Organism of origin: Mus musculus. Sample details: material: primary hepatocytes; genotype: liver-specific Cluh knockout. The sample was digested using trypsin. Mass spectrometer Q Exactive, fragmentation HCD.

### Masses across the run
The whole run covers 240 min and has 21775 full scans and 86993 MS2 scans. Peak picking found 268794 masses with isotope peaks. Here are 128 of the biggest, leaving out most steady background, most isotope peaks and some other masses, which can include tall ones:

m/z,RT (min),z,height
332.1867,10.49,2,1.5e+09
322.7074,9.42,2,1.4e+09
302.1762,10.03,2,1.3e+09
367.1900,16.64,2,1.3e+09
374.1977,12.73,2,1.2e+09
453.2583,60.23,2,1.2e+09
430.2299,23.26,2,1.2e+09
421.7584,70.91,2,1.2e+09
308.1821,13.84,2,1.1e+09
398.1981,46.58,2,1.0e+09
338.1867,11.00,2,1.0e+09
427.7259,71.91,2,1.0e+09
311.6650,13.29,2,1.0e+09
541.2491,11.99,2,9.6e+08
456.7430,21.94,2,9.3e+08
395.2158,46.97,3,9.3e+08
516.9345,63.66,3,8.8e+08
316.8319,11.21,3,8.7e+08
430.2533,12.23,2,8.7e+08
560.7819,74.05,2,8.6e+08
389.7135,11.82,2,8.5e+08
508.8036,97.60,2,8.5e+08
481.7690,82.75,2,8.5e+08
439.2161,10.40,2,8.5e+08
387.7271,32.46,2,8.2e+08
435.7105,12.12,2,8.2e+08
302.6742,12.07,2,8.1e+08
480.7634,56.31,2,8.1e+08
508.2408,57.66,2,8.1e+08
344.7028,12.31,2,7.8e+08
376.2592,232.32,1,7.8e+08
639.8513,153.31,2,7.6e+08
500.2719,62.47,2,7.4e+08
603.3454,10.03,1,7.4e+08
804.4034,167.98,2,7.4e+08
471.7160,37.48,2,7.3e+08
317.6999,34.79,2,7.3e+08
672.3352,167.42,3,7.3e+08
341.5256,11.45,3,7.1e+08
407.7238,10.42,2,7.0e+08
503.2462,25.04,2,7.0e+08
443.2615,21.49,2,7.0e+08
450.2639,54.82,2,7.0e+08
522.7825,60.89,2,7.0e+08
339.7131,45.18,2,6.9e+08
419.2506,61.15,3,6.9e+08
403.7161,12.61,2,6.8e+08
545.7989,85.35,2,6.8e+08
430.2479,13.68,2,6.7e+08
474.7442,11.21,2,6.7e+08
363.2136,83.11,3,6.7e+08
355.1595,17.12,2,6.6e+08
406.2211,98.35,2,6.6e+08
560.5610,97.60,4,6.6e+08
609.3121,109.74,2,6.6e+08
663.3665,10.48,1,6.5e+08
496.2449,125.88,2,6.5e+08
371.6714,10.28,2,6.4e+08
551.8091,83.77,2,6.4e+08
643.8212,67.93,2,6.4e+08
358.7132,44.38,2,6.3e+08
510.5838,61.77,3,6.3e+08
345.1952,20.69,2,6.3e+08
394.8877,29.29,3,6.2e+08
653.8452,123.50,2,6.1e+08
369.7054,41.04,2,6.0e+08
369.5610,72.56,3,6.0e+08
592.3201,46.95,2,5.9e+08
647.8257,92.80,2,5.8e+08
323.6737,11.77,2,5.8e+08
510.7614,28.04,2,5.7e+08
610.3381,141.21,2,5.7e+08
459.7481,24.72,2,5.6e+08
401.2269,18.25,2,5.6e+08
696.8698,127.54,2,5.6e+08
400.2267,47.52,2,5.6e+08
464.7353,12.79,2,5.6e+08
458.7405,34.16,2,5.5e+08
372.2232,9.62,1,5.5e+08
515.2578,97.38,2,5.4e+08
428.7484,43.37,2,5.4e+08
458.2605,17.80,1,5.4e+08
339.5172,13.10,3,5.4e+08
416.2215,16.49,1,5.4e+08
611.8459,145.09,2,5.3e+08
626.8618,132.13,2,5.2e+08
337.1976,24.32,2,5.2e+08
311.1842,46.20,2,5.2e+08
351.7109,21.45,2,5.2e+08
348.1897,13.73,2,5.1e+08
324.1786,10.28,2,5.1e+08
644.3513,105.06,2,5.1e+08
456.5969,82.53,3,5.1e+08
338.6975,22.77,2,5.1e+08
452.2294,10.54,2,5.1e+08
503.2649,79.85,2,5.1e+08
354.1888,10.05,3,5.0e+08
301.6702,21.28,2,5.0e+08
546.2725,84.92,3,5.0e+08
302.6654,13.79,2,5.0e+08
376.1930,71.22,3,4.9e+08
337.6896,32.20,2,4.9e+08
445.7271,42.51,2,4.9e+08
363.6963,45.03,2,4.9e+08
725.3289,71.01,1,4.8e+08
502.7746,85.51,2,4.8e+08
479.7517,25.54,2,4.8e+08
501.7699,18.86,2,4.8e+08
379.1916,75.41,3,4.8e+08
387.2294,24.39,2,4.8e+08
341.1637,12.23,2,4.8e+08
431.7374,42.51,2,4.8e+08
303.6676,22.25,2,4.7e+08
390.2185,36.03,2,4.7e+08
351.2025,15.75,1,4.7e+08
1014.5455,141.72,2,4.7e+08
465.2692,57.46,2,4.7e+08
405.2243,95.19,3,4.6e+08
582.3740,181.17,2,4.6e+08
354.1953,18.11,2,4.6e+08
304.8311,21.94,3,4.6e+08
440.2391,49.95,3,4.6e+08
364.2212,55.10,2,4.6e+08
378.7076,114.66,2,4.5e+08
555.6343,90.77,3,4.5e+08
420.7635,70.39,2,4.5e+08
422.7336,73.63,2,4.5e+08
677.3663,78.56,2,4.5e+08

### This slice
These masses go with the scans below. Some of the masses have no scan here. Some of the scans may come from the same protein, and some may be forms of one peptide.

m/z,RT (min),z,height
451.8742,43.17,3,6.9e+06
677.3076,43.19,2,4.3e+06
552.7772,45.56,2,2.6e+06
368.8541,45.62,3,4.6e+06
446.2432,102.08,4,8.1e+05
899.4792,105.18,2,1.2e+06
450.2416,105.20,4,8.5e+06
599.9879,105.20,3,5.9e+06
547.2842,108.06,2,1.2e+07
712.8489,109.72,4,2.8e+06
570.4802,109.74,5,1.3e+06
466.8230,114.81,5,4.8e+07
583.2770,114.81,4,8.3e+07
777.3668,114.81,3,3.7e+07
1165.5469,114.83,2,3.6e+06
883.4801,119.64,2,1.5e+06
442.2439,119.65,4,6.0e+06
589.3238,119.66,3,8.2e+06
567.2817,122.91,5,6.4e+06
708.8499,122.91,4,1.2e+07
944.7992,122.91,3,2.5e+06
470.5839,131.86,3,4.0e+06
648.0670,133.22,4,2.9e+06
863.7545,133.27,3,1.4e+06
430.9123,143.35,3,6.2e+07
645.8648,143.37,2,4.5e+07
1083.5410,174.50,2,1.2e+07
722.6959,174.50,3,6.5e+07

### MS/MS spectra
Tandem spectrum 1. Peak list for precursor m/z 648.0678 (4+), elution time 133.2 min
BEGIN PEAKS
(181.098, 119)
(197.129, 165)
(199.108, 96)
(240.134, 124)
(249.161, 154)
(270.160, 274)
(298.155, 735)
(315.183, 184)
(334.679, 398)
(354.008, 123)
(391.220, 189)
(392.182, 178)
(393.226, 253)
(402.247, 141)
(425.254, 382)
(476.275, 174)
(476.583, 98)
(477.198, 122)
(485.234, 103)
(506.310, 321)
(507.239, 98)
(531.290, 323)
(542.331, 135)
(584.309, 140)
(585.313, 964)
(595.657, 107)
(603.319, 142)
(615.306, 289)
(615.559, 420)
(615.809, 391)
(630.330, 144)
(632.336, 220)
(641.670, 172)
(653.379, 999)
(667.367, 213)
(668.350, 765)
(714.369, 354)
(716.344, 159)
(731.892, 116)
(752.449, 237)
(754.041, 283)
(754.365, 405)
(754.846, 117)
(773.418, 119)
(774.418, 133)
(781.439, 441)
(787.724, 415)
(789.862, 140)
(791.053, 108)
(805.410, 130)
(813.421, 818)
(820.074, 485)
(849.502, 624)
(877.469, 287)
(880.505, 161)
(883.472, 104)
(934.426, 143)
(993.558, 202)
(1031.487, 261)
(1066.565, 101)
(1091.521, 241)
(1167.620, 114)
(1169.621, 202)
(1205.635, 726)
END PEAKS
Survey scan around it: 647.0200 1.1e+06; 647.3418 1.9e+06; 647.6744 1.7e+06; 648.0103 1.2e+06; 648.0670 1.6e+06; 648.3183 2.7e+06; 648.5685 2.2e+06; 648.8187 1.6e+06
Peptide call: MPTLEDRTSMPYTDAVIHEVQR
Est. probability: 0.99
From: Cytochrome P450 2F2 (Cyp2f2, P33267)
Peak identities: 668.350 -> y5, 820.074 -> y21^3, 781.439 -> y6, 615.559 -> y21^4+i, 787.724 -> y20^3, 334.679 -> y5^2, 615.809 -> y21^4+2i, 714.369 -> y12^2, 531.290 -> y4, 615.306 -> y21^4, 754.041 -> y19^3, 1031.487 -> b9, 391.220 -> y6^2, 476.275 -> y8^2, 880.505 -> y7, 716.344 -> y18^3, 402.247 -> y3, 584.309 -> y10^2, 477.198 -> PYTD internal, 1167.620 -> y10, 1066.565 -> y9, 476.583 -> y12^3, 507.239 -> b9-H2O^2
Probably mixed in: WKYEKPDGSPVFIAFR, charge 3, m/z 647.34; its peaks: 315.183 -> b2, 393.226 -> y3, 506.310 -> y4, 653.379 -> y5, 752.449 -> y6, 849.502 -> y7, 993.558 -> y9, 1091.521 -> b9, 1205.635 -> y11

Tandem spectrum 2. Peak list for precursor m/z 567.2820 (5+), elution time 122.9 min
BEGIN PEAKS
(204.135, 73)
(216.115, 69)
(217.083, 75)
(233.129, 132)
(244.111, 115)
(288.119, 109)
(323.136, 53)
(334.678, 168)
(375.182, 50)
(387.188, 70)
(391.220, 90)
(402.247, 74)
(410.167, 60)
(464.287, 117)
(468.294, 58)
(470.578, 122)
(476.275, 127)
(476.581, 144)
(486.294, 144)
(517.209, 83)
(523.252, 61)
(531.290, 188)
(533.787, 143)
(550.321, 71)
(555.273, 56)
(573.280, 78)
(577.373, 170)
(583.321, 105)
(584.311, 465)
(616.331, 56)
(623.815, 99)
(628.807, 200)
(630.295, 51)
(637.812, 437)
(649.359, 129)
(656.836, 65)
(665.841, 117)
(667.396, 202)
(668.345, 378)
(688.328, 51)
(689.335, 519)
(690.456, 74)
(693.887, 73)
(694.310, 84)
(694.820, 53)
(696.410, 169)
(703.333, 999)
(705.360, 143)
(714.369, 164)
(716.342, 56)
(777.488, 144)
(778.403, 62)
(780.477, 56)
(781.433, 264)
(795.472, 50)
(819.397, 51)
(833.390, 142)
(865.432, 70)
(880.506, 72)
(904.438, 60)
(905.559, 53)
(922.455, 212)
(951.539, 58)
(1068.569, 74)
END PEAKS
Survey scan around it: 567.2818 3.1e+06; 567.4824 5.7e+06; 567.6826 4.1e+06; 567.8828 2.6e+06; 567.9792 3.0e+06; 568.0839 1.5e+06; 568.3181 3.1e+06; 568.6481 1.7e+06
Compared with scan 1, this peptide measures about 243.13 Da heavier. Shared peaks include that scan's y6, y6^2, y7, y8^2, y10^2, y12^2, y12^3 and y18^3.
Peptide call: SRMPTLEDRTSMPYTDAVIHEVQR
Est. probability: 0.99
From: Cytochrome P450 2F2 (Cyp2f2, P33267)
Peak identities: 703.333 -> b12^2, 584.311 -> y10^2, 637.812 -> b11^2, 668.345 -> y5, 781.433 -> y6, 628.807 -> b11-H2O^2, 531.290 -> y4, 334.678 -> y5^2, 714.369 -> y12^2, 476.581 -> y12^3, 533.787 -> y9^2, 705.360 -> y12-H2O^2, 833.390 -> b14^2, 476.275 -> y8^2, 665.841 -> y11^2, 288.119 -> TDA internal, 391.220 -> y6^2, 573.280 -> b5, 217.083 -> TD internal, 402.247 -> y3, 880.506 -> y7, 387.188 -> TDAV internal, 656.836 -> y11-H2O^2, 951.539 -> y8, 716.342 -> y18^3, 555.273 -> b5-H2O, 694.820 -> b12-NH3^2, 375.182 -> b3

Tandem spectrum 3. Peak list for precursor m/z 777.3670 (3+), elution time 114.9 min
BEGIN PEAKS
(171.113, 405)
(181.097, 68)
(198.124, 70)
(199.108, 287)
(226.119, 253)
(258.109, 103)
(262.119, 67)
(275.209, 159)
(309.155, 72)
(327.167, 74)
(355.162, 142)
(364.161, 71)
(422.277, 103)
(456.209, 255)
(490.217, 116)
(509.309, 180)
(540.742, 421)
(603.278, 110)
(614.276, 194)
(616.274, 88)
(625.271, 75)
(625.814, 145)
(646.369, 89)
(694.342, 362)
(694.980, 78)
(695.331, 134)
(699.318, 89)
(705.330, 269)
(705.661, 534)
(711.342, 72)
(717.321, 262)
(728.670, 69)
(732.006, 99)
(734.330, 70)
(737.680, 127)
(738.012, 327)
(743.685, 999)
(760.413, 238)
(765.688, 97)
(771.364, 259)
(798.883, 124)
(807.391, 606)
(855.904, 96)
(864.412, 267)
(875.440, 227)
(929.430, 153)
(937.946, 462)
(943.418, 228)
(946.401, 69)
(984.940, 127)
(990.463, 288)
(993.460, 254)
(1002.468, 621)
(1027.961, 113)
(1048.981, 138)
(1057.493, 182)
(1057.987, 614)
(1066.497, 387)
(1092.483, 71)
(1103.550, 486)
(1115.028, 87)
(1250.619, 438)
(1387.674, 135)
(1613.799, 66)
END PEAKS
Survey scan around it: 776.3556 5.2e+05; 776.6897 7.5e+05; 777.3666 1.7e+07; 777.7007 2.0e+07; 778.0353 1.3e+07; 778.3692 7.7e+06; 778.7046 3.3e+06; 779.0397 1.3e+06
Peptide call: TPQEFNPEHFLDDNHSFKK
Est. probability: 0.99
From: Cytochrome P450 2F2 (Cyp2f2, P33267)
Peak identities: 743.685 -> y18^3, 1002.468 -> y16^2, 1057.987 -> y17-NH3^2, 807.391 -> y13^2, 1103.550 -> y9, 937.946 -> y15^2, 1250.619 -> y10, 540.742 -> b9^2, 171.113 -> a2, 1066.497 -> y17^2, 694.342 -> y11^2, 990.463 -> y8, 199.108 -> b2, 864.412 -> y14^2, 717.321 -> b6, 771.364 -> p-H2O^3, 456.209 -> b4, 993.460 -> y16-H2O^2, 226.119 -> PQ internal, 760.413 -> y6, 943.418 -> b8, 875.440 -> y7, 614.276 -> b10^2, 1057.493 -> y17-H2O^2, 509.309 -> y4, 275.209 -> y2, 929.430 -> y15-NH3^2, 625.814 -> y10^2, 355.162 -> PQE internal, 1387.674 -> y11, 798.883 -> y13-NH3^2, 603.278 -> b5, 258.109 -> QE internal, 422.277 -> y3, 855.904 -> y14-NH3^2, 646.369 -> y5, 616.274 -> PQEFN internal, 1115.028 -> y18^2, 327.167 -> b3, 309.155 -> b3-H2O, 364.161 -> PEH internal, 198.124 -> PQ-CO internal, 946.401 -> b16-NH3^2, 181.097 -> b2-H2O, 262.119 -> FN internal

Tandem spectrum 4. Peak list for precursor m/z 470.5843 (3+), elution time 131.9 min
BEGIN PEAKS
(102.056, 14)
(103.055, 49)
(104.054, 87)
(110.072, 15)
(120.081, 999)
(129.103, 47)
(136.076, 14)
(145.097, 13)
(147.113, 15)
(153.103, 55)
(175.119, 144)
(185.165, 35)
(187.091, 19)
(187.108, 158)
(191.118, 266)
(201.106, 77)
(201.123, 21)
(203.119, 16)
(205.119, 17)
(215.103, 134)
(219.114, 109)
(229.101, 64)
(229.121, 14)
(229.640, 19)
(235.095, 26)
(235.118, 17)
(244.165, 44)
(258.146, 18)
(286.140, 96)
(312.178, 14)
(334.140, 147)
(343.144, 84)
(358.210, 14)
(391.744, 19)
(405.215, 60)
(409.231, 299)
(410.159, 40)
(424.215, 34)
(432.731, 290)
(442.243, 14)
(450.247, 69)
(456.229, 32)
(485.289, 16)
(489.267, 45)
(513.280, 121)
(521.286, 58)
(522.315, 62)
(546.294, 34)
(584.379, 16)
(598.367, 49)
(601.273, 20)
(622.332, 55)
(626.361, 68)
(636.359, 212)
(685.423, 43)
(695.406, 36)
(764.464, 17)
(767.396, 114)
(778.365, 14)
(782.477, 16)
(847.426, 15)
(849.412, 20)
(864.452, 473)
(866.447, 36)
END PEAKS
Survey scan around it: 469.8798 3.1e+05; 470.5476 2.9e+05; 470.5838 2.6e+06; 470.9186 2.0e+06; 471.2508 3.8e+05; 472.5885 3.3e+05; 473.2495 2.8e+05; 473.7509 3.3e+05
Peptide call: FADVIPMNLPHR
Est. probability: 0.99
From: Cytochrome P450 2F2 (Cyp2f2, P33267)
Peak identities: 120.081 -> F immonium, 864.452 -> y7, 409.231 -> y3, 432.731 -> y7^2, 191.118 -> a2, 636.359 -> y5, 187.108 -> DV-CO internal, 334.140 -> b3, 175.119 -> y1, 215.103 -> DV internal, 767.396 -> y6, 219.114 -> b2, 286.140 -> ADV internal, 104.054 -> M immonium, 343.144 -> PMN internal, 201.106 -> PM-CO internal, 229.101 -> PM internal, 522.315 -> y4, 489.267 -> y8^2, 546.294 -> b5, 424.215 -> y7-NH3^2, 456.229 -> IPMN internal, 205.119 -> y3^2, 235.118 -> PH internal, 110.072 -> H immonium, 847.426 -> y7-NH3, 312.178 -> y2
Probably mixed in: GRDLALPTLLNPK, charge 3, m/z 469.95; its peaks: 147.113 -> y1, 244.165 -> y2, 358.210 -> y3, 442.243 -> b4, 513.280 -> b5, 584.379 -> y5, 626.361 -> b6, 685.423 -> y6, 782.477 -> y7

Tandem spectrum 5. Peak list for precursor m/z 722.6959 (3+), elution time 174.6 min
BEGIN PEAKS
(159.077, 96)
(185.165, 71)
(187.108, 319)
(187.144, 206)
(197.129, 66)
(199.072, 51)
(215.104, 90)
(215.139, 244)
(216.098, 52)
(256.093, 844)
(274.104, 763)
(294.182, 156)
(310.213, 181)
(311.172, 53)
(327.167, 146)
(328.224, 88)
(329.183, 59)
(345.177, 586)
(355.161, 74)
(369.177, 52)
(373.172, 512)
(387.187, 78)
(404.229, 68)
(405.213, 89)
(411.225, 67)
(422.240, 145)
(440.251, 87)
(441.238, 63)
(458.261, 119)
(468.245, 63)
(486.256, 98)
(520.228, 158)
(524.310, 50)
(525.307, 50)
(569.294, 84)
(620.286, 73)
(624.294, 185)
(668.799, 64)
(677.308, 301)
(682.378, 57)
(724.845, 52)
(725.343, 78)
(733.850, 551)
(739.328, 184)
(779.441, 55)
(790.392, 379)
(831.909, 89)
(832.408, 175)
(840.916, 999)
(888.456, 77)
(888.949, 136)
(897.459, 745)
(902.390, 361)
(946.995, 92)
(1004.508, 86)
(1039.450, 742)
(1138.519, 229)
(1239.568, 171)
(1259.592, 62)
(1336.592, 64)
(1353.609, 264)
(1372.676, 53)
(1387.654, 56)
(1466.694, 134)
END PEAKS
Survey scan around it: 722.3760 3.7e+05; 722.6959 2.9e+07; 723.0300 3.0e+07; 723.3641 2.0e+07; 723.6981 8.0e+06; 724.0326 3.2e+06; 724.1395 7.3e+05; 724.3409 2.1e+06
Peptide call: GTDVITLLNTVHYDSDQFK
Est. probability: 0.99
From: Cytochrome P450 2F2 (Cyp2f2, P33267)
Peak identities: 840.916 -> y14^2, 256.093 -> b3-H2O, 274.104 -> b3, 897.459 -> y15^2, 1039.450 -> y8, 345.177 -> a4, 733.850 -> y12^2, 373.172 -> b4, 790.392 -> y13^2, 902.390 -> y7, 187.108 -> DV-CO internal, 677.308 -> y11^2, 1353.609 -> y11, 215.139 -> IT internal, 1138.519 -> y9, 187.144 -> IT-CO internal, 624.294 -> y5, 739.328 -> y6, 310.213 -> ITL-H2O internal, 832.408 -> y14-NH3^2, 1239.568 -> y10, 520.228 -> y8^2, 294.182 -> y2, 422.240 -> y3, 888.949 -> y15-NH3^2, 1466.694 -> y12, 458.261 -> a5, 486.256 -> b5, 159.077 -> b2, 946.995 -> y16^2, 215.104 -> DV internal, 831.909 -> y14-H2O^2, 405.213 -> y3-NH3, 328.224 -> ITL internal, 1004.508 -> y17^2, 569.294 -> b6-H2O, 725.343 -> y12-NH3^2, 888.456 -> y15-H2O^2, 355.161 -> b4-H2O, 620.286 -> y10^2, 404.229 -> y3-H2O, 197.129 -> IT-H2O internal, 1336.592 -> y11-NH3, 668.799 -> y11-NH3^2, 468.245 -> b5-H2O, 329.183 -> LNT internal, 682.378 -> b7-H2O, 311.172 -> LNT-H2O internal, 216.098 -> NT internal, 724.845 -> y12-H2O^2

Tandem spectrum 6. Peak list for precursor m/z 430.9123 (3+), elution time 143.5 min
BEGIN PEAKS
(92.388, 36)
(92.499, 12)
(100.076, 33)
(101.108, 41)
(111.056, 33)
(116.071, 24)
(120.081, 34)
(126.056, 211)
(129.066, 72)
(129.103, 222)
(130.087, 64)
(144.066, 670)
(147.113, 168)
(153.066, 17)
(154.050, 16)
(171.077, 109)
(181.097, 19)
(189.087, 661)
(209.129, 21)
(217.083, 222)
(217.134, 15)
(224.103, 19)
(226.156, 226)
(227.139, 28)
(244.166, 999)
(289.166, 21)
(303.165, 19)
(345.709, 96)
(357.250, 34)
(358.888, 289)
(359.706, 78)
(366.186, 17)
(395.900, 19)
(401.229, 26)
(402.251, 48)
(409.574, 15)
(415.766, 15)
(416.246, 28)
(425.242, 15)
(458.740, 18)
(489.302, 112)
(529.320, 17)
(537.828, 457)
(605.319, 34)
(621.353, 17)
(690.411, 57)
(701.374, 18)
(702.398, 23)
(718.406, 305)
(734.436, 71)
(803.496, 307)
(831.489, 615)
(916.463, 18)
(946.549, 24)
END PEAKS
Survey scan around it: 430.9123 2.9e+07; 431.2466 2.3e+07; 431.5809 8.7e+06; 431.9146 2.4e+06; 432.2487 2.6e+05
Peptide call: DTPFRGFLIPK
Est. probability: 0.99
From: Cytochrome P450 2F2 (Cyp2f2, P33267)
Peak identities: 244.166 -> y2, 189.087 -> a2, 537.828 -> y9^2, 718.406 -> PFRGFL internal, 358.888 -> y9^3, 226.156 -> y2-H2O, 217.083 -> b2, 129.103 -> y1-H2O, 147.113 -> y1, 489.302 -> y8^2, 130.087 -> y1-NH3, 101.108 -> K immonium, 357.250 -> y3, 120.081 -> F immonium, 605.319 -> PFRGF internal, 227.139 -> y2-NH3, 401.229 -> PFR internal, 458.740 -> b8-H2O^2, 916.463 -> b8-H2O, 529.320 -> y9-NH3^2, 415.766 -> y7^2

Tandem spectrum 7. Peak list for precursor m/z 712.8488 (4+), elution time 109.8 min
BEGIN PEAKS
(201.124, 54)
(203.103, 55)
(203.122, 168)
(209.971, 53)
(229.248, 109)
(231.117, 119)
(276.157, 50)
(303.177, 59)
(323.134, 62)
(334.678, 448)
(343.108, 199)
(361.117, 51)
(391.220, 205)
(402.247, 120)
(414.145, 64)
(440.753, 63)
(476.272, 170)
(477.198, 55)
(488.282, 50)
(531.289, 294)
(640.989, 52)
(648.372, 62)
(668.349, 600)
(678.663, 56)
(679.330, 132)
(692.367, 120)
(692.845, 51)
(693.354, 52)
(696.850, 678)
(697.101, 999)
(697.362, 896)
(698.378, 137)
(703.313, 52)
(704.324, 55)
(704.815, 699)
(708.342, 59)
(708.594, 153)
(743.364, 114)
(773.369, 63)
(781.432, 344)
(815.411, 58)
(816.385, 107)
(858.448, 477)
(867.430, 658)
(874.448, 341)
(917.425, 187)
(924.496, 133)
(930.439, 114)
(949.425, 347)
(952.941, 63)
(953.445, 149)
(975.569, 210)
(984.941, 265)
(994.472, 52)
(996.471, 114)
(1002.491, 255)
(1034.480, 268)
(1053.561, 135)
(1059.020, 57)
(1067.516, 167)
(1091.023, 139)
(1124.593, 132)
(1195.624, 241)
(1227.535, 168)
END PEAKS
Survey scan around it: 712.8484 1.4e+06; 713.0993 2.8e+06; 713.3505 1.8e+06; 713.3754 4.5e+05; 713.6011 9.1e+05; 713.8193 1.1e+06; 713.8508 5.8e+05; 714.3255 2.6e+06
Relative to scan 2, the neutral mass is about 15.99 Da heavier. Shared peaks include that scan's y3, y4, y5, y5^2, y6, y6^2 and y8^2.
Peptide call: SRMPTLEDRTSM[Oxidation]PYTDAVIHEVQR
Est. probability: 0.90
From: Cytochrome P450 2F2 (Cyp2f2, P33267)
Peak identities: 697.101 -> p-CH4SO^4+i, 696.850 -> p-CH4SO^4, 668.349 -> y5, 334.678 -> y5^2, 949.425 -> b16^2, 781.432 -> y6, 531.289 -> y4, 1034.480 -> b18^2, 984.941 -> b17^2, 391.220 -> y6^2, 476.272 -> y8^2, 708.594 -> p-NH3^4, 1091.023 -> b19^2, 402.247 -> y3, 930.439 -> b8, 816.385 -> b21^3, 440.753 -> y7^2, 773.369 -> b20^3, 708.342 -> p-H2O^4, 303.177 -> y2, 815.411 -> b7, 678.663 -> y17^3, 477.198 -> PYTD internal

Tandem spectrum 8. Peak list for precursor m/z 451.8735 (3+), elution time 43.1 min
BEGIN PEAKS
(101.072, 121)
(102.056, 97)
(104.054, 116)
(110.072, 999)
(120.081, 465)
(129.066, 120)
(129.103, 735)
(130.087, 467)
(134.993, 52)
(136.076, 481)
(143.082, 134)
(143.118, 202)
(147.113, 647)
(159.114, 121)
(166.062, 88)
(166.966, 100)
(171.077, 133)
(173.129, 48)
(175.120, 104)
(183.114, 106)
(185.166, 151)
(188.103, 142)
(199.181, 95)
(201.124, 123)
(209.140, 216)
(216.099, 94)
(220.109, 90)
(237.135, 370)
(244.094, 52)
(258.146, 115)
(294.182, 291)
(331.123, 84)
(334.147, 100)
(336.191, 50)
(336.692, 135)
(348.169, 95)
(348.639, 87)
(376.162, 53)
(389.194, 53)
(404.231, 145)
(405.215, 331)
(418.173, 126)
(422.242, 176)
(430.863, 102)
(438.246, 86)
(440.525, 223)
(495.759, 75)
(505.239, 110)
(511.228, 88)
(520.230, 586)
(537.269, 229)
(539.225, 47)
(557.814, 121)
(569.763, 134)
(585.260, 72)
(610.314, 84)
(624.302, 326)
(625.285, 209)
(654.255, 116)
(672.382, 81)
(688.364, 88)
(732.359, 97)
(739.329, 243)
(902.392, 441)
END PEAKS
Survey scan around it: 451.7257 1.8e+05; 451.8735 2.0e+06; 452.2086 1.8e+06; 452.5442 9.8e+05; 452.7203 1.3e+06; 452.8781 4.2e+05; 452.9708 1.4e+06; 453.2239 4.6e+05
Relative to scan 5, the neutral mass is about 812.47 Da lighter. The peaks in common include scan 5's y2, y3, y5, y6, y7 and y8^2.
Peptide call: NTVHYDSDQFK
Est. probability: 0.99
From: Cytochrome P450 2F2 (Cyp2f2, P33267)
Peak identities: 110.072 -> H immonium, 129.103 -> y1-H2O, 147.113 -> y1, 520.230 -> y8^2, 136.076 -> Y immonium, 130.087 -> y1-NH3, 120.081 -> F immonium, 902.392 -> y7, 237.135 -> VH internal, 405.215 -> y3-NH3, 624.302 -> y5, 294.182 -> y2, 739.329 -> y6, 537.269 -> y4, 209.140 -> VH-CO internal, 422.242 -> y3, 404.231 -> y3-H2O, 188.103 -> a2, 569.763 -> y9^2, 201.124 -> TV internal, 101.072 -> Q immonium, 183.114 -> TV-H2O internal, 216.099 -> b2, 511.228 -> y8-H2O^2, 331.123 -> SDQ internal, 244.094 -> DQ internal, 173.129 -> TV-CO internal

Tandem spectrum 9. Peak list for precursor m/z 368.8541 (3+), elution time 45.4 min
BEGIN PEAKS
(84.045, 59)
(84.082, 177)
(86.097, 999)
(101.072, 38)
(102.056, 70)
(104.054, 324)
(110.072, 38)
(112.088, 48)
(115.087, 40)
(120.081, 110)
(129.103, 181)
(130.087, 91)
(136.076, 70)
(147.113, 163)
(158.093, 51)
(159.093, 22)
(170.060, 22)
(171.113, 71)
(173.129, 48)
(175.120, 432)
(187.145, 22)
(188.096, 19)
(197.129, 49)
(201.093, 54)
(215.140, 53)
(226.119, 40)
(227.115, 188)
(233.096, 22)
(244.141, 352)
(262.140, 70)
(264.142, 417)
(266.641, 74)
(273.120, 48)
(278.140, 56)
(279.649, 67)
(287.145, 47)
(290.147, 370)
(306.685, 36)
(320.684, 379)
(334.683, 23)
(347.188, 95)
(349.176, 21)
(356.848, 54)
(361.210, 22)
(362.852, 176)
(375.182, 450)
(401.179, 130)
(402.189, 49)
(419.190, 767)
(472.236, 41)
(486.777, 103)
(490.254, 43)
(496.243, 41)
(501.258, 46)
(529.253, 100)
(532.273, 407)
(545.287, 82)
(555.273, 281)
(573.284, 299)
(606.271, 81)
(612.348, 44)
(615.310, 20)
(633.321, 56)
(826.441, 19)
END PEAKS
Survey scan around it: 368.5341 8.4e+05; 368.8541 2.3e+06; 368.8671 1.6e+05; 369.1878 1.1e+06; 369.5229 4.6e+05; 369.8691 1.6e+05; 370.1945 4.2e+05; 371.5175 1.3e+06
Peptide call: SRMPTLEDR
Est. probability: 0.99
From: Cytochrome P450 2F2 (Cyp2f2, P33267)
Peak identities: 86.097 -> L/I immonium, 419.190 -> y3, 375.182 -> b3, 175.120 -> y1, 532.273 -> y4, 290.147 -> y2, 244.141 -> b2, 104.054 -> M immonium, 573.284 -> b5, 555.273 -> b5-H2O, 227.115 -> b2-NH3, 362.852 -> p-H2O^3, 401.179 -> y3-H2O, 347.188 -> a3, 545.287 -> a5, 266.641 -> y4^2, 102.056 -> E immonium, 84.045 -> E-H2O immonium, 278.140 -> b5-H2O^2, 633.321 -> y5, 201.093 -> y3-H2O^2, 215.140 -> TL internal, 158.093 -> y1-NH3, 197.129 -> TL-H2O internal, 112.088 -> R-NH3 immonium, 273.120 -> y2-NH3, 287.145 -> b5^2, 472.236 -> b4, 334.683 -> b6-H2O^2, 187.145 -> TL-CO internal, 615.310 -> y5-H2O, 188.096 -> b3^2

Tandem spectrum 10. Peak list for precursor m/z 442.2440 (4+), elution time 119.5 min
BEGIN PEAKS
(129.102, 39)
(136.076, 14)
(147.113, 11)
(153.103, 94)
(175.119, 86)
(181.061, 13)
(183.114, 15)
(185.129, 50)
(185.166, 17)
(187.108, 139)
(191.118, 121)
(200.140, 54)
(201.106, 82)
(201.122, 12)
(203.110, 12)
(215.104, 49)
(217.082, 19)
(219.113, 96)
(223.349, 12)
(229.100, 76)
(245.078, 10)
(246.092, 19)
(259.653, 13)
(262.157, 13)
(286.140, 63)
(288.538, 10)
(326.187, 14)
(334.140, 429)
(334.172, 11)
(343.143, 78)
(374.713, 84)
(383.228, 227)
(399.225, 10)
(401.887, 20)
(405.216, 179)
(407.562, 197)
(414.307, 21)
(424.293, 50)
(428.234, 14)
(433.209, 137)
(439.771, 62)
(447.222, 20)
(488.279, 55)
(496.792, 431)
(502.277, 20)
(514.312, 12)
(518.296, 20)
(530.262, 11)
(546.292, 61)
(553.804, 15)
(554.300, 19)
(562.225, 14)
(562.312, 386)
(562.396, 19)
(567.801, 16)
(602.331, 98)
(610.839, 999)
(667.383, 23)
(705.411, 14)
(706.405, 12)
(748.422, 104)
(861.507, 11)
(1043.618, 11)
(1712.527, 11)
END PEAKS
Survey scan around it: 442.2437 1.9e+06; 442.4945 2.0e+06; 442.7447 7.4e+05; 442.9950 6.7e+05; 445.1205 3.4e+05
Compared with scan 4, this peptide measures about 356.22 Da heavier. Shared peaks include that scan's b2, b3, b5 and y1. Shifted by that mass, divided by the ion's charge: that scan's y3^2 to 383.228 (y6^2 here), y7^2 to 610.839 (y10^2 here), y8^2 to 667.383 (y11^2 here).
Peptide call: FADVIPMNLPHRVTR
Est. probability: 0.99
From: Cytochrome P450 2F2 (Cyp2f2, P33267)
Peak identities: 610.839 -> y10^2, 496.792 -> y8^2, 334.140 -> b3, 562.312 -> y9^2, 383.228 -> y6^2, 407.562 -> y10^3, 405.216 -> a4, 187.108 -> DV-CO internal, 433.209 -> b4, 191.118 -> a2, 748.422 -> y6-NH3, 602.331 -> y10-NH3^2, 219.113 -> b2, 175.119 -> y1, 374.713 -> y6-NH3^2, 201.106 -> PM-CO internal, 343.143 -> PMN internal, 229.100 -> PM internal, 286.140 -> ADV internal, 439.771 -> y7^2, 546.292 -> b5, 488.279 -> y8-NH3^2, 215.104 -> DV internal, 667.383 -> y11^2, 518.296 -> a5, 246.092 -> MN internal, 183.114 -> VT-H2O internal, 553.804 -> y9-NH3^2, 326.187 -> y5-NH3^2, 514.312 -> y4-NH3, 201.122 -> VT internal, 861.507 -> y7-NH3, 399.225 -> ADVI internal

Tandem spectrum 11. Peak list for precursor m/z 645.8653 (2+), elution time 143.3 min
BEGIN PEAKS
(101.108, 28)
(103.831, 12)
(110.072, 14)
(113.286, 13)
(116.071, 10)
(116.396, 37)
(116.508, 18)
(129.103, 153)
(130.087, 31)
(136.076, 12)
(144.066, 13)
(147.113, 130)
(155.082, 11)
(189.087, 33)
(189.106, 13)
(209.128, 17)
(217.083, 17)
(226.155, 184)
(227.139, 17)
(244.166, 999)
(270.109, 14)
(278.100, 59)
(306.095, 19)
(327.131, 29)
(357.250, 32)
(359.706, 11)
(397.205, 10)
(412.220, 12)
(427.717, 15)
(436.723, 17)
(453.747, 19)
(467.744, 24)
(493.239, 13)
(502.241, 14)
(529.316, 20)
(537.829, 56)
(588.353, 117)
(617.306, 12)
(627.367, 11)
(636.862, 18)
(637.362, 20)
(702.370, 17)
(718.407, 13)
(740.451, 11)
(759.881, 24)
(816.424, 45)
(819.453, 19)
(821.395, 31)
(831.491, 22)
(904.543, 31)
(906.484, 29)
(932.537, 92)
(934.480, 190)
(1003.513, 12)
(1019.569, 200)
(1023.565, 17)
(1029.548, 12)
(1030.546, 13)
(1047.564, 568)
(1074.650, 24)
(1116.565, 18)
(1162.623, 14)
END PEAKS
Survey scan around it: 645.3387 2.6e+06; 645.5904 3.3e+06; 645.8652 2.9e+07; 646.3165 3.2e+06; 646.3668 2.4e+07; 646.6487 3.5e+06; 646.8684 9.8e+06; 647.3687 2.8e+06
Same neutral mass as scan 6, at another charge and at about the same time. The peaks in common include that scan's b2, y1, y2, y3 and y9^2.
Peptide call: DTPFRGFLIPK
Est. probability: 0.99
From: Cytochrome P450 2F2 (Cyp2f2, P33267)
Peak identities: 244.166 -> y2, 1047.564 -> b9, 1019.569 -> a9, 934.480 -> b8, 226.155 -> y2-H2O, 129.103 -> y1-H2O, 147.113 -> y1, 588.353 -> y10^2, 537.829 -> y9^2, 189.087 -> a2, 357.250 -> y3, 130.087 -> y1-NH3, 821.395 -> b7, 906.484 -> a8, 101.108 -> K immonium, 467.744 -> b8^2, 1074.650 -> y9, 529.316 -> y9-NH3^2, 637.362 -> p-H2O^2+i, 636.862 -> p-H2O^2, 217.083 -> b2, 227.139 -> y2-NH3, 718.407 -> PFRGFL internal, 1030.546 -> b9-NH3, 617.306 -> b5, 1029.548 -> b9-H2O
Probably mixed in: YGGRHTVTMIPGDGIGPELMLHVK, charge 4, m/z 645.34; its peaks: 627.367 -> y5, 740.451 -> y6, 1023.565 -> y9, 1116.565 -> b10

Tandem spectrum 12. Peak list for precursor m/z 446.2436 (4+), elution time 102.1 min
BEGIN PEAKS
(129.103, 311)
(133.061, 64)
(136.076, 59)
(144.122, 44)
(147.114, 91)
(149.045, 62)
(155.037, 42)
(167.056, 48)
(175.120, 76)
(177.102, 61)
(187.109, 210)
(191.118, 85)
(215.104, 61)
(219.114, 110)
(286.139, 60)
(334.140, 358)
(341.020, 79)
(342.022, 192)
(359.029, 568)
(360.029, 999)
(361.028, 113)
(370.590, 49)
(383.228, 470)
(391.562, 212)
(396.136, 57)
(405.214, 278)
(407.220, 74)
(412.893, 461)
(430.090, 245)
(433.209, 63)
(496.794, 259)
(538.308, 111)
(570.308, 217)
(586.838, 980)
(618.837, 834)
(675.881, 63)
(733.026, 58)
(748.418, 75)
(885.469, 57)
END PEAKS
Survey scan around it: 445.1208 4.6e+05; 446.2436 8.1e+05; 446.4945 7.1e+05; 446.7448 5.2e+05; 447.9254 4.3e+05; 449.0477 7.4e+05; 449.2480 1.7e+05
Relative to scan 10, the neutral mass is about 16.00 Da heavier. The peaks in common include scan 10's b2, b3, b4, y1, y6^2 and y8^2. Shifted by that mass, divided by the ion's charge: scan 10's y9^2 to 570.308, y10^2 to 618.837, y10^3 to 412.893.
Peptide call: FADVIPM[Oxidation]NLPHRVTR
Est. probability: 0.99
From: Cytochrome P450 2F2 (Cyp2f2, P33267)
Peak identities: 586.838 -> y10-CH4SO^2, 618.837 -> y10^2, 383.228 -> y6^2, 412.893 -> y10^3, 334.140 -> b3, 405.214 -> a4, 496.794 -> y8^2, 570.308 -> y9^2, 538.308 -> y9-CH4SO^2, 219.114 -> b2, 191.118 -> a2, 175.120 -> y1, 748.418 -> y6-NH3, 433.209 -> b4, 286.139 -> ADV internal

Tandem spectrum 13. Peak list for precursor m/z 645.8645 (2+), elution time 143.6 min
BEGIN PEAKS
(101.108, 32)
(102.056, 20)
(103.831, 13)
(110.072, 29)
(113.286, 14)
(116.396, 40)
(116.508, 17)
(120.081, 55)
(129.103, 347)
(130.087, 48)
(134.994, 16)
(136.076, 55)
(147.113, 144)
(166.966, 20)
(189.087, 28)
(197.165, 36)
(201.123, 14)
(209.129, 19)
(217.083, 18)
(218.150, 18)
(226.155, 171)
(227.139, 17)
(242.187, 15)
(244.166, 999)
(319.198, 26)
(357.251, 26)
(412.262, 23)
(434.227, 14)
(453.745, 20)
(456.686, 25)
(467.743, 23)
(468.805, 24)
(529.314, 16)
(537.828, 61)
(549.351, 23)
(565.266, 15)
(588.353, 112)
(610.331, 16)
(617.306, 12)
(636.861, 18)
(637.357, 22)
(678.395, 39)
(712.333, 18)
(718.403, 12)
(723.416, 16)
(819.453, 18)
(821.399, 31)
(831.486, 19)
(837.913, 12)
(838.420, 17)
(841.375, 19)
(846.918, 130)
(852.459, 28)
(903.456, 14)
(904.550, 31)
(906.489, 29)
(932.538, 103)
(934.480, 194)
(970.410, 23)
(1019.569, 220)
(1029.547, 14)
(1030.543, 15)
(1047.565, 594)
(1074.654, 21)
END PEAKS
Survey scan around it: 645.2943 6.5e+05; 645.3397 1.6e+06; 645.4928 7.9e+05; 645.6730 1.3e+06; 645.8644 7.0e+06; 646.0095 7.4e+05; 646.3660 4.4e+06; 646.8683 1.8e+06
Same neutral mass as scan 6, in a different charge state and at about the same time. The peaks in common include scan 6's b2, y1, y2, y3 and y9^2.
Peptide call: DTPFRGFLIPK
Est. probability: 0.99
From: Cytochrome P450 2F2 (Cyp2f2, P33267)
Peak identities: 244.166 -> y2, 1047.565 -> b9, 129.103 -> y1-H2O, 1019.569 -> a9, 934.480 -> b8, 226.155 -> y2-H2O, 147.113 -> y1, 588.353 -> y10^2, 537.828 -> y9^2, 120.081 -> F immonium, 130.087 -> y1-NH3, 101.108 -> K immonium, 821.399 -> b7, 906.489 -> a8, 189.087 -> a2, 357.251 -> y3, 467.743 -> b8^2, 637.357 -> p-NH3^2, 1074.654 -> y9, 217.083 -> b2, 636.861 -> p-H2O^2, 227.139 -> y2-NH3, 529.314 -> y9-NH3^2, 1030.543 -> b9-NH3, 1029.547 -> b9-H2O, 617.306 -> b5, 718.403 -> PFRGFL internal
Probably mixed in: KIPRNELLEEFMDTAK, charge 3, m/z 645.34; its peaks: 218.150 -> y2, 242.187 -> b2, 319.198 -> y3, 434.227 -> y4, 565.266 -> y5, 712.333 -> y6, 841.375 -> y7

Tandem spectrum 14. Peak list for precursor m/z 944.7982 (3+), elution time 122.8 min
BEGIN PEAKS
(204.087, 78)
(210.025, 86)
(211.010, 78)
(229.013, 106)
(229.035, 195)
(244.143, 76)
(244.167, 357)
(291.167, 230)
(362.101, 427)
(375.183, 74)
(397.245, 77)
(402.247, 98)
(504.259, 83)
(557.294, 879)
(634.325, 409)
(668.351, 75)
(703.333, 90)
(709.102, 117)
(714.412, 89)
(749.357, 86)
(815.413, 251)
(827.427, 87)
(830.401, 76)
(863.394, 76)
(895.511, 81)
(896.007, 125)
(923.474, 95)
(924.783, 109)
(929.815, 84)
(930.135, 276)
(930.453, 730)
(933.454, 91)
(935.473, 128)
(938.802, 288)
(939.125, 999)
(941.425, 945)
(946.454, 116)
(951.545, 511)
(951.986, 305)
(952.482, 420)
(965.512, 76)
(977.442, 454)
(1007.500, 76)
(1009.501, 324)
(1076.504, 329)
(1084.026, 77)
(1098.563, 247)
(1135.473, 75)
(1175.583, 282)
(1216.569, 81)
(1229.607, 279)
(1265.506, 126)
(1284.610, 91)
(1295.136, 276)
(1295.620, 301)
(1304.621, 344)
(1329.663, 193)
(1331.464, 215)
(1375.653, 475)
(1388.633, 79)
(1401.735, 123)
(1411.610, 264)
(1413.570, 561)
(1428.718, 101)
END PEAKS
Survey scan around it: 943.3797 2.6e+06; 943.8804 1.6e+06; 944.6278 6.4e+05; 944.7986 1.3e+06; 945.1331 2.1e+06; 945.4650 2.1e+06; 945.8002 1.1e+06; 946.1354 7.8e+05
Same neutral mass as scan 2, at another charge and at about the same time. Shared peaks include scan 2's b3, b12^2, y3, y5 and y8.
Peptide call: SRMPTLEDRTSMPYTDAVIHEVQR
Est. probability: 0.90
From: Cytochrome P450 2F2 (Cyp2f2, P33267)
Peak identities: 939.125 -> p-NH3^3, 941.425 -> b16^2, 930.453 -> b8, 951.545 -> y8, 952.482 -> y16^2+i, 1009.501 -> y17^2, 951.986 -> y16^2, 938.802 -> p-H2O^3, 1229.607 -> y21^2, 1295.136 -> y22^2, 815.413 -> b7, 1329.663 -> b23^2, 402.247 -> y3, 703.333 -> b12^2, 1388.633 -> b12-NH3, 244.143 -> b2, 668.351 -> y5, 375.183 -> b3

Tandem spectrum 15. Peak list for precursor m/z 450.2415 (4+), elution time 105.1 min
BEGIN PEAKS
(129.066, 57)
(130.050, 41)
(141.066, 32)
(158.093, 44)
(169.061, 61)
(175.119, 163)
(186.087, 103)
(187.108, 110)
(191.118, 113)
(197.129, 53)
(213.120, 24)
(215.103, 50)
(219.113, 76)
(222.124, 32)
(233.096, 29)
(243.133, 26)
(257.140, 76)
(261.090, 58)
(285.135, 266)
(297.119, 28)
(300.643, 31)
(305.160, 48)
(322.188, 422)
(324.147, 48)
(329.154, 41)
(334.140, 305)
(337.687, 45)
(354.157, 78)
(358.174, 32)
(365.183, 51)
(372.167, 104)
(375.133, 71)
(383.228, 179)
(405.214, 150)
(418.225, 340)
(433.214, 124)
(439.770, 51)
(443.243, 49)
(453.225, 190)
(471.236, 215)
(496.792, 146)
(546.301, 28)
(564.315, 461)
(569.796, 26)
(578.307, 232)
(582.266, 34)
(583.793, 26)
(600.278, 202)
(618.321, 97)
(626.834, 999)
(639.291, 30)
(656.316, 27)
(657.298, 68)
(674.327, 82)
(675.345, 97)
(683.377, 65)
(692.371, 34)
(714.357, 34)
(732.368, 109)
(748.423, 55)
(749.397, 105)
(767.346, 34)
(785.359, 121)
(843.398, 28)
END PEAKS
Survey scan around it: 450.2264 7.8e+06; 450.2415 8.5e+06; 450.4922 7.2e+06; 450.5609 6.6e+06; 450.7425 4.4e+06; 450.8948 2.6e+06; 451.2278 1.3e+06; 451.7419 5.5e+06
Compared with scan 10, this peptide measures about 31.99 Da heavier. The peaks in common include that scan's b2, b3, y1, y6^2, y7^2 and y8^2. Shifted by that mass, divided by the ion's charge: scan 10's y9^2 to 578.307, y10^2 to 626.834, y10^3 to 418.225, y11^2 to 683.377.
Peptide call: FADVIPM[Dioxidation]NLPHRVTR
Est. probability: 0.90
From: Cytochrome P450 2F2 (Cyp2f2, P33267)
Peak identities: 626.834 -> y10^2, 418.225 -> y10^3, 334.140 -> b3, 578.307 -> y9^2, 383.228 -> y6^2, 175.119 -> y1, 496.792 -> y8^2, 191.118 -> a2, 187.108 -> DV-CO internal, 618.321 -> y10-NH3^2, 219.113 -> b2, 375.133 -> PM[Dioxidation]N internal, 683.377 -> y11^2, 261.090 -> PM[Dioxidation] internal, 748.423 -> y6-NH3, 439.770 -> y7^2, 215.103 -> DV internal, 158.093 -> y1-NH3, 233.096 -> PM[Dioxidation]-CO internal, 569.796 -> y9-NH3^2

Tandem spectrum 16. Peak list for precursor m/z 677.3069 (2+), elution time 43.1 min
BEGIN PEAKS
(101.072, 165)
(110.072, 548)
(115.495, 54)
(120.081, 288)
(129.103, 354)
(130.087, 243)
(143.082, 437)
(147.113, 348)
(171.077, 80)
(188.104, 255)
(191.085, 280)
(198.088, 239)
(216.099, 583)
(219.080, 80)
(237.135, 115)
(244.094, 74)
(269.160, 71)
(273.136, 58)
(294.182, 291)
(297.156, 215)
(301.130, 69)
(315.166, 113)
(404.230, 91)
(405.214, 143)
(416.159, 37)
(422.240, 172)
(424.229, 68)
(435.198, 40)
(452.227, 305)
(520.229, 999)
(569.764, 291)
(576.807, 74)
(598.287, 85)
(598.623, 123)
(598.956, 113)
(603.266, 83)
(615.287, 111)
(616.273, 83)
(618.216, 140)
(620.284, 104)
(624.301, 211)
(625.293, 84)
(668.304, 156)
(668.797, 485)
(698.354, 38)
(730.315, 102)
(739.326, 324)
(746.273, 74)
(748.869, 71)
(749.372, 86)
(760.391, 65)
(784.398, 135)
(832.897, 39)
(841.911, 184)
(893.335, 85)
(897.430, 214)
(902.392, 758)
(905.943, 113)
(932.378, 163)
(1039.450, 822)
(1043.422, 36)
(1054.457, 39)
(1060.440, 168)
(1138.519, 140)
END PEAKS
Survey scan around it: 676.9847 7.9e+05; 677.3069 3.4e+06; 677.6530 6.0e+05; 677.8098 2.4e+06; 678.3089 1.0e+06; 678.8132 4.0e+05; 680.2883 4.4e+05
Same neutral mass as scan 8, in a different charge state and at about the same time. Recurring here: scan 8's y1, y2, y3, y5, y6, y7, y8^2 and y9^2.
Peptide call: NTVHYDSDQFK
Est. probability: 0.99
From: Cytochrome P450 2F2 (Cyp2f2, P33267)
Peak identities: 520.229 -> y8^2, 1039.450 -> y8, 902.392 -> y7, 216.099 -> b2, 110.072 -> H immonium, 668.797 -> p-NH3^2, 129.103 -> y1-H2O, 147.113 -> y1, 739.326 -> y6, 452.227 -> b4, 294.182 -> y2, 569.764 -> y9^2, 120.081 -> F immonium, 188.104 -> a2, 130.087 -> y1-NH3, 198.088 -> b2-H2O, 297.156 -> b3-H2O, 624.301 -> y5, 422.240 -> y3, 1060.440 -> b9, 101.072 -> Q immonium, 932.378 -> b8, 668.304 -> p-H2O^2, 405.214 -> y3-NH3, 1138.519 -> y9, 237.135 -> VH internal, 315.166 -> b3, 615.287 -> b5, 620.284 -> y10^2, 730.315 -> b6, 404.230 -> y3-H2O, 244.094 -> DQ internal, 301.130 -> HY internal, 424.229 -> a4, 273.136 -> HY-CO internal, 435.198 -> b4-NH3, 416.159 -> HYD internal

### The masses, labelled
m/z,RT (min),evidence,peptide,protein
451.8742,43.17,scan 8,NTVHYDSDQFK,Cyp2f2
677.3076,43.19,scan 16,NTVHYDSDQFK,Cyp2f2
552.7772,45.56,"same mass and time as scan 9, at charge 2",SRMPTLEDR,Cyp2f2
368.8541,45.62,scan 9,SRMPTLEDR,Cyp2f2
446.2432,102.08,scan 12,FADVIPM[Oxidation]NLPHRVTR,Cyp2f2
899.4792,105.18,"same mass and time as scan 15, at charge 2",FADVIPM[Dioxidation]NLPHRVTR,Cyp2f2
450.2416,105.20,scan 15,FADVIPM[Dioxidation]NLPHRVTR,Cyp2f2
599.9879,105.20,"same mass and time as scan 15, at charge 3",FADVIPM[Dioxidation]NLPHRVTR,Cyp2f2
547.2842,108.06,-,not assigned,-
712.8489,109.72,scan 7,SRMPTLEDRTSM[Oxidation]PYTDAVIHEVQR,Cyp2f2
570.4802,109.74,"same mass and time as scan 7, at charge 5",SRMPTLEDRTSM[Oxidation]PYTDAVIHEVQR,Cyp2f2
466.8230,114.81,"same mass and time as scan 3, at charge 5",TPQEFNPEHFLDDNHSFKK,Cyp2f2
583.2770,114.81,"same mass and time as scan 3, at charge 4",TPQEFNPEHFLDDNHSFKK,Cyp2f2
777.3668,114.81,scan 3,TPQEFNPEHFLDDNHSFKK,Cyp2f2
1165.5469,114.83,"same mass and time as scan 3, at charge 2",TPQEFNPEHFLDDNHSFKK,Cyp2f2
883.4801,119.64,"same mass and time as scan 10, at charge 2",FADVIPMNLPHRVTR,Cyp2f2
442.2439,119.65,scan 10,FADVIPMNLPHRVTR,Cyp2f2
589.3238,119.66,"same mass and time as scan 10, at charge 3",FADVIPMNLPHRVTR,Cyp2f2
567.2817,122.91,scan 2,SRMPTLEDRTSMPYTDAVIHEVQR,Cyp2f2
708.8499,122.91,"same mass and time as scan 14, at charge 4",SRMPTLEDRTSMPYTDAVIHEVQR,Cyp2f2
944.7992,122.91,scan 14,SRMPTLEDRTSMPYTDAVIHEVQR,Cyp2f2
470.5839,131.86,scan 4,FADVIPMNLPHR,Cyp2f2
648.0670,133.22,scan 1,MPTLEDRTSMPYTDAVIHEVQR,Cyp2f2
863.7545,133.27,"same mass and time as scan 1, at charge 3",MPTLEDRTSMPYTDAVIHEVQR,Cyp2f2
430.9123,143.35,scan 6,DTPFRGFLIPK,Cyp2f2
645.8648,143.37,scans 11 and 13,DTPFRGFLIPK,Cyp2f2
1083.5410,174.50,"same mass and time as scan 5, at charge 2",GTDVITLLNTVHYDSDQFK,Cyp2f2
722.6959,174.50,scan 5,GTDVITLLNTVHYDSDQFK,Cyp2f2

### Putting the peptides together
- Scans 1, 2, 3, 4, 5, 6, 7, 8, 9, 10, 11, 12, 13, 14, 15 and 16: 9 peptides of Cytochrome P450 2F2 (Cyp2f2, P33267). These scans cover residues 335-422 of its 491 residues.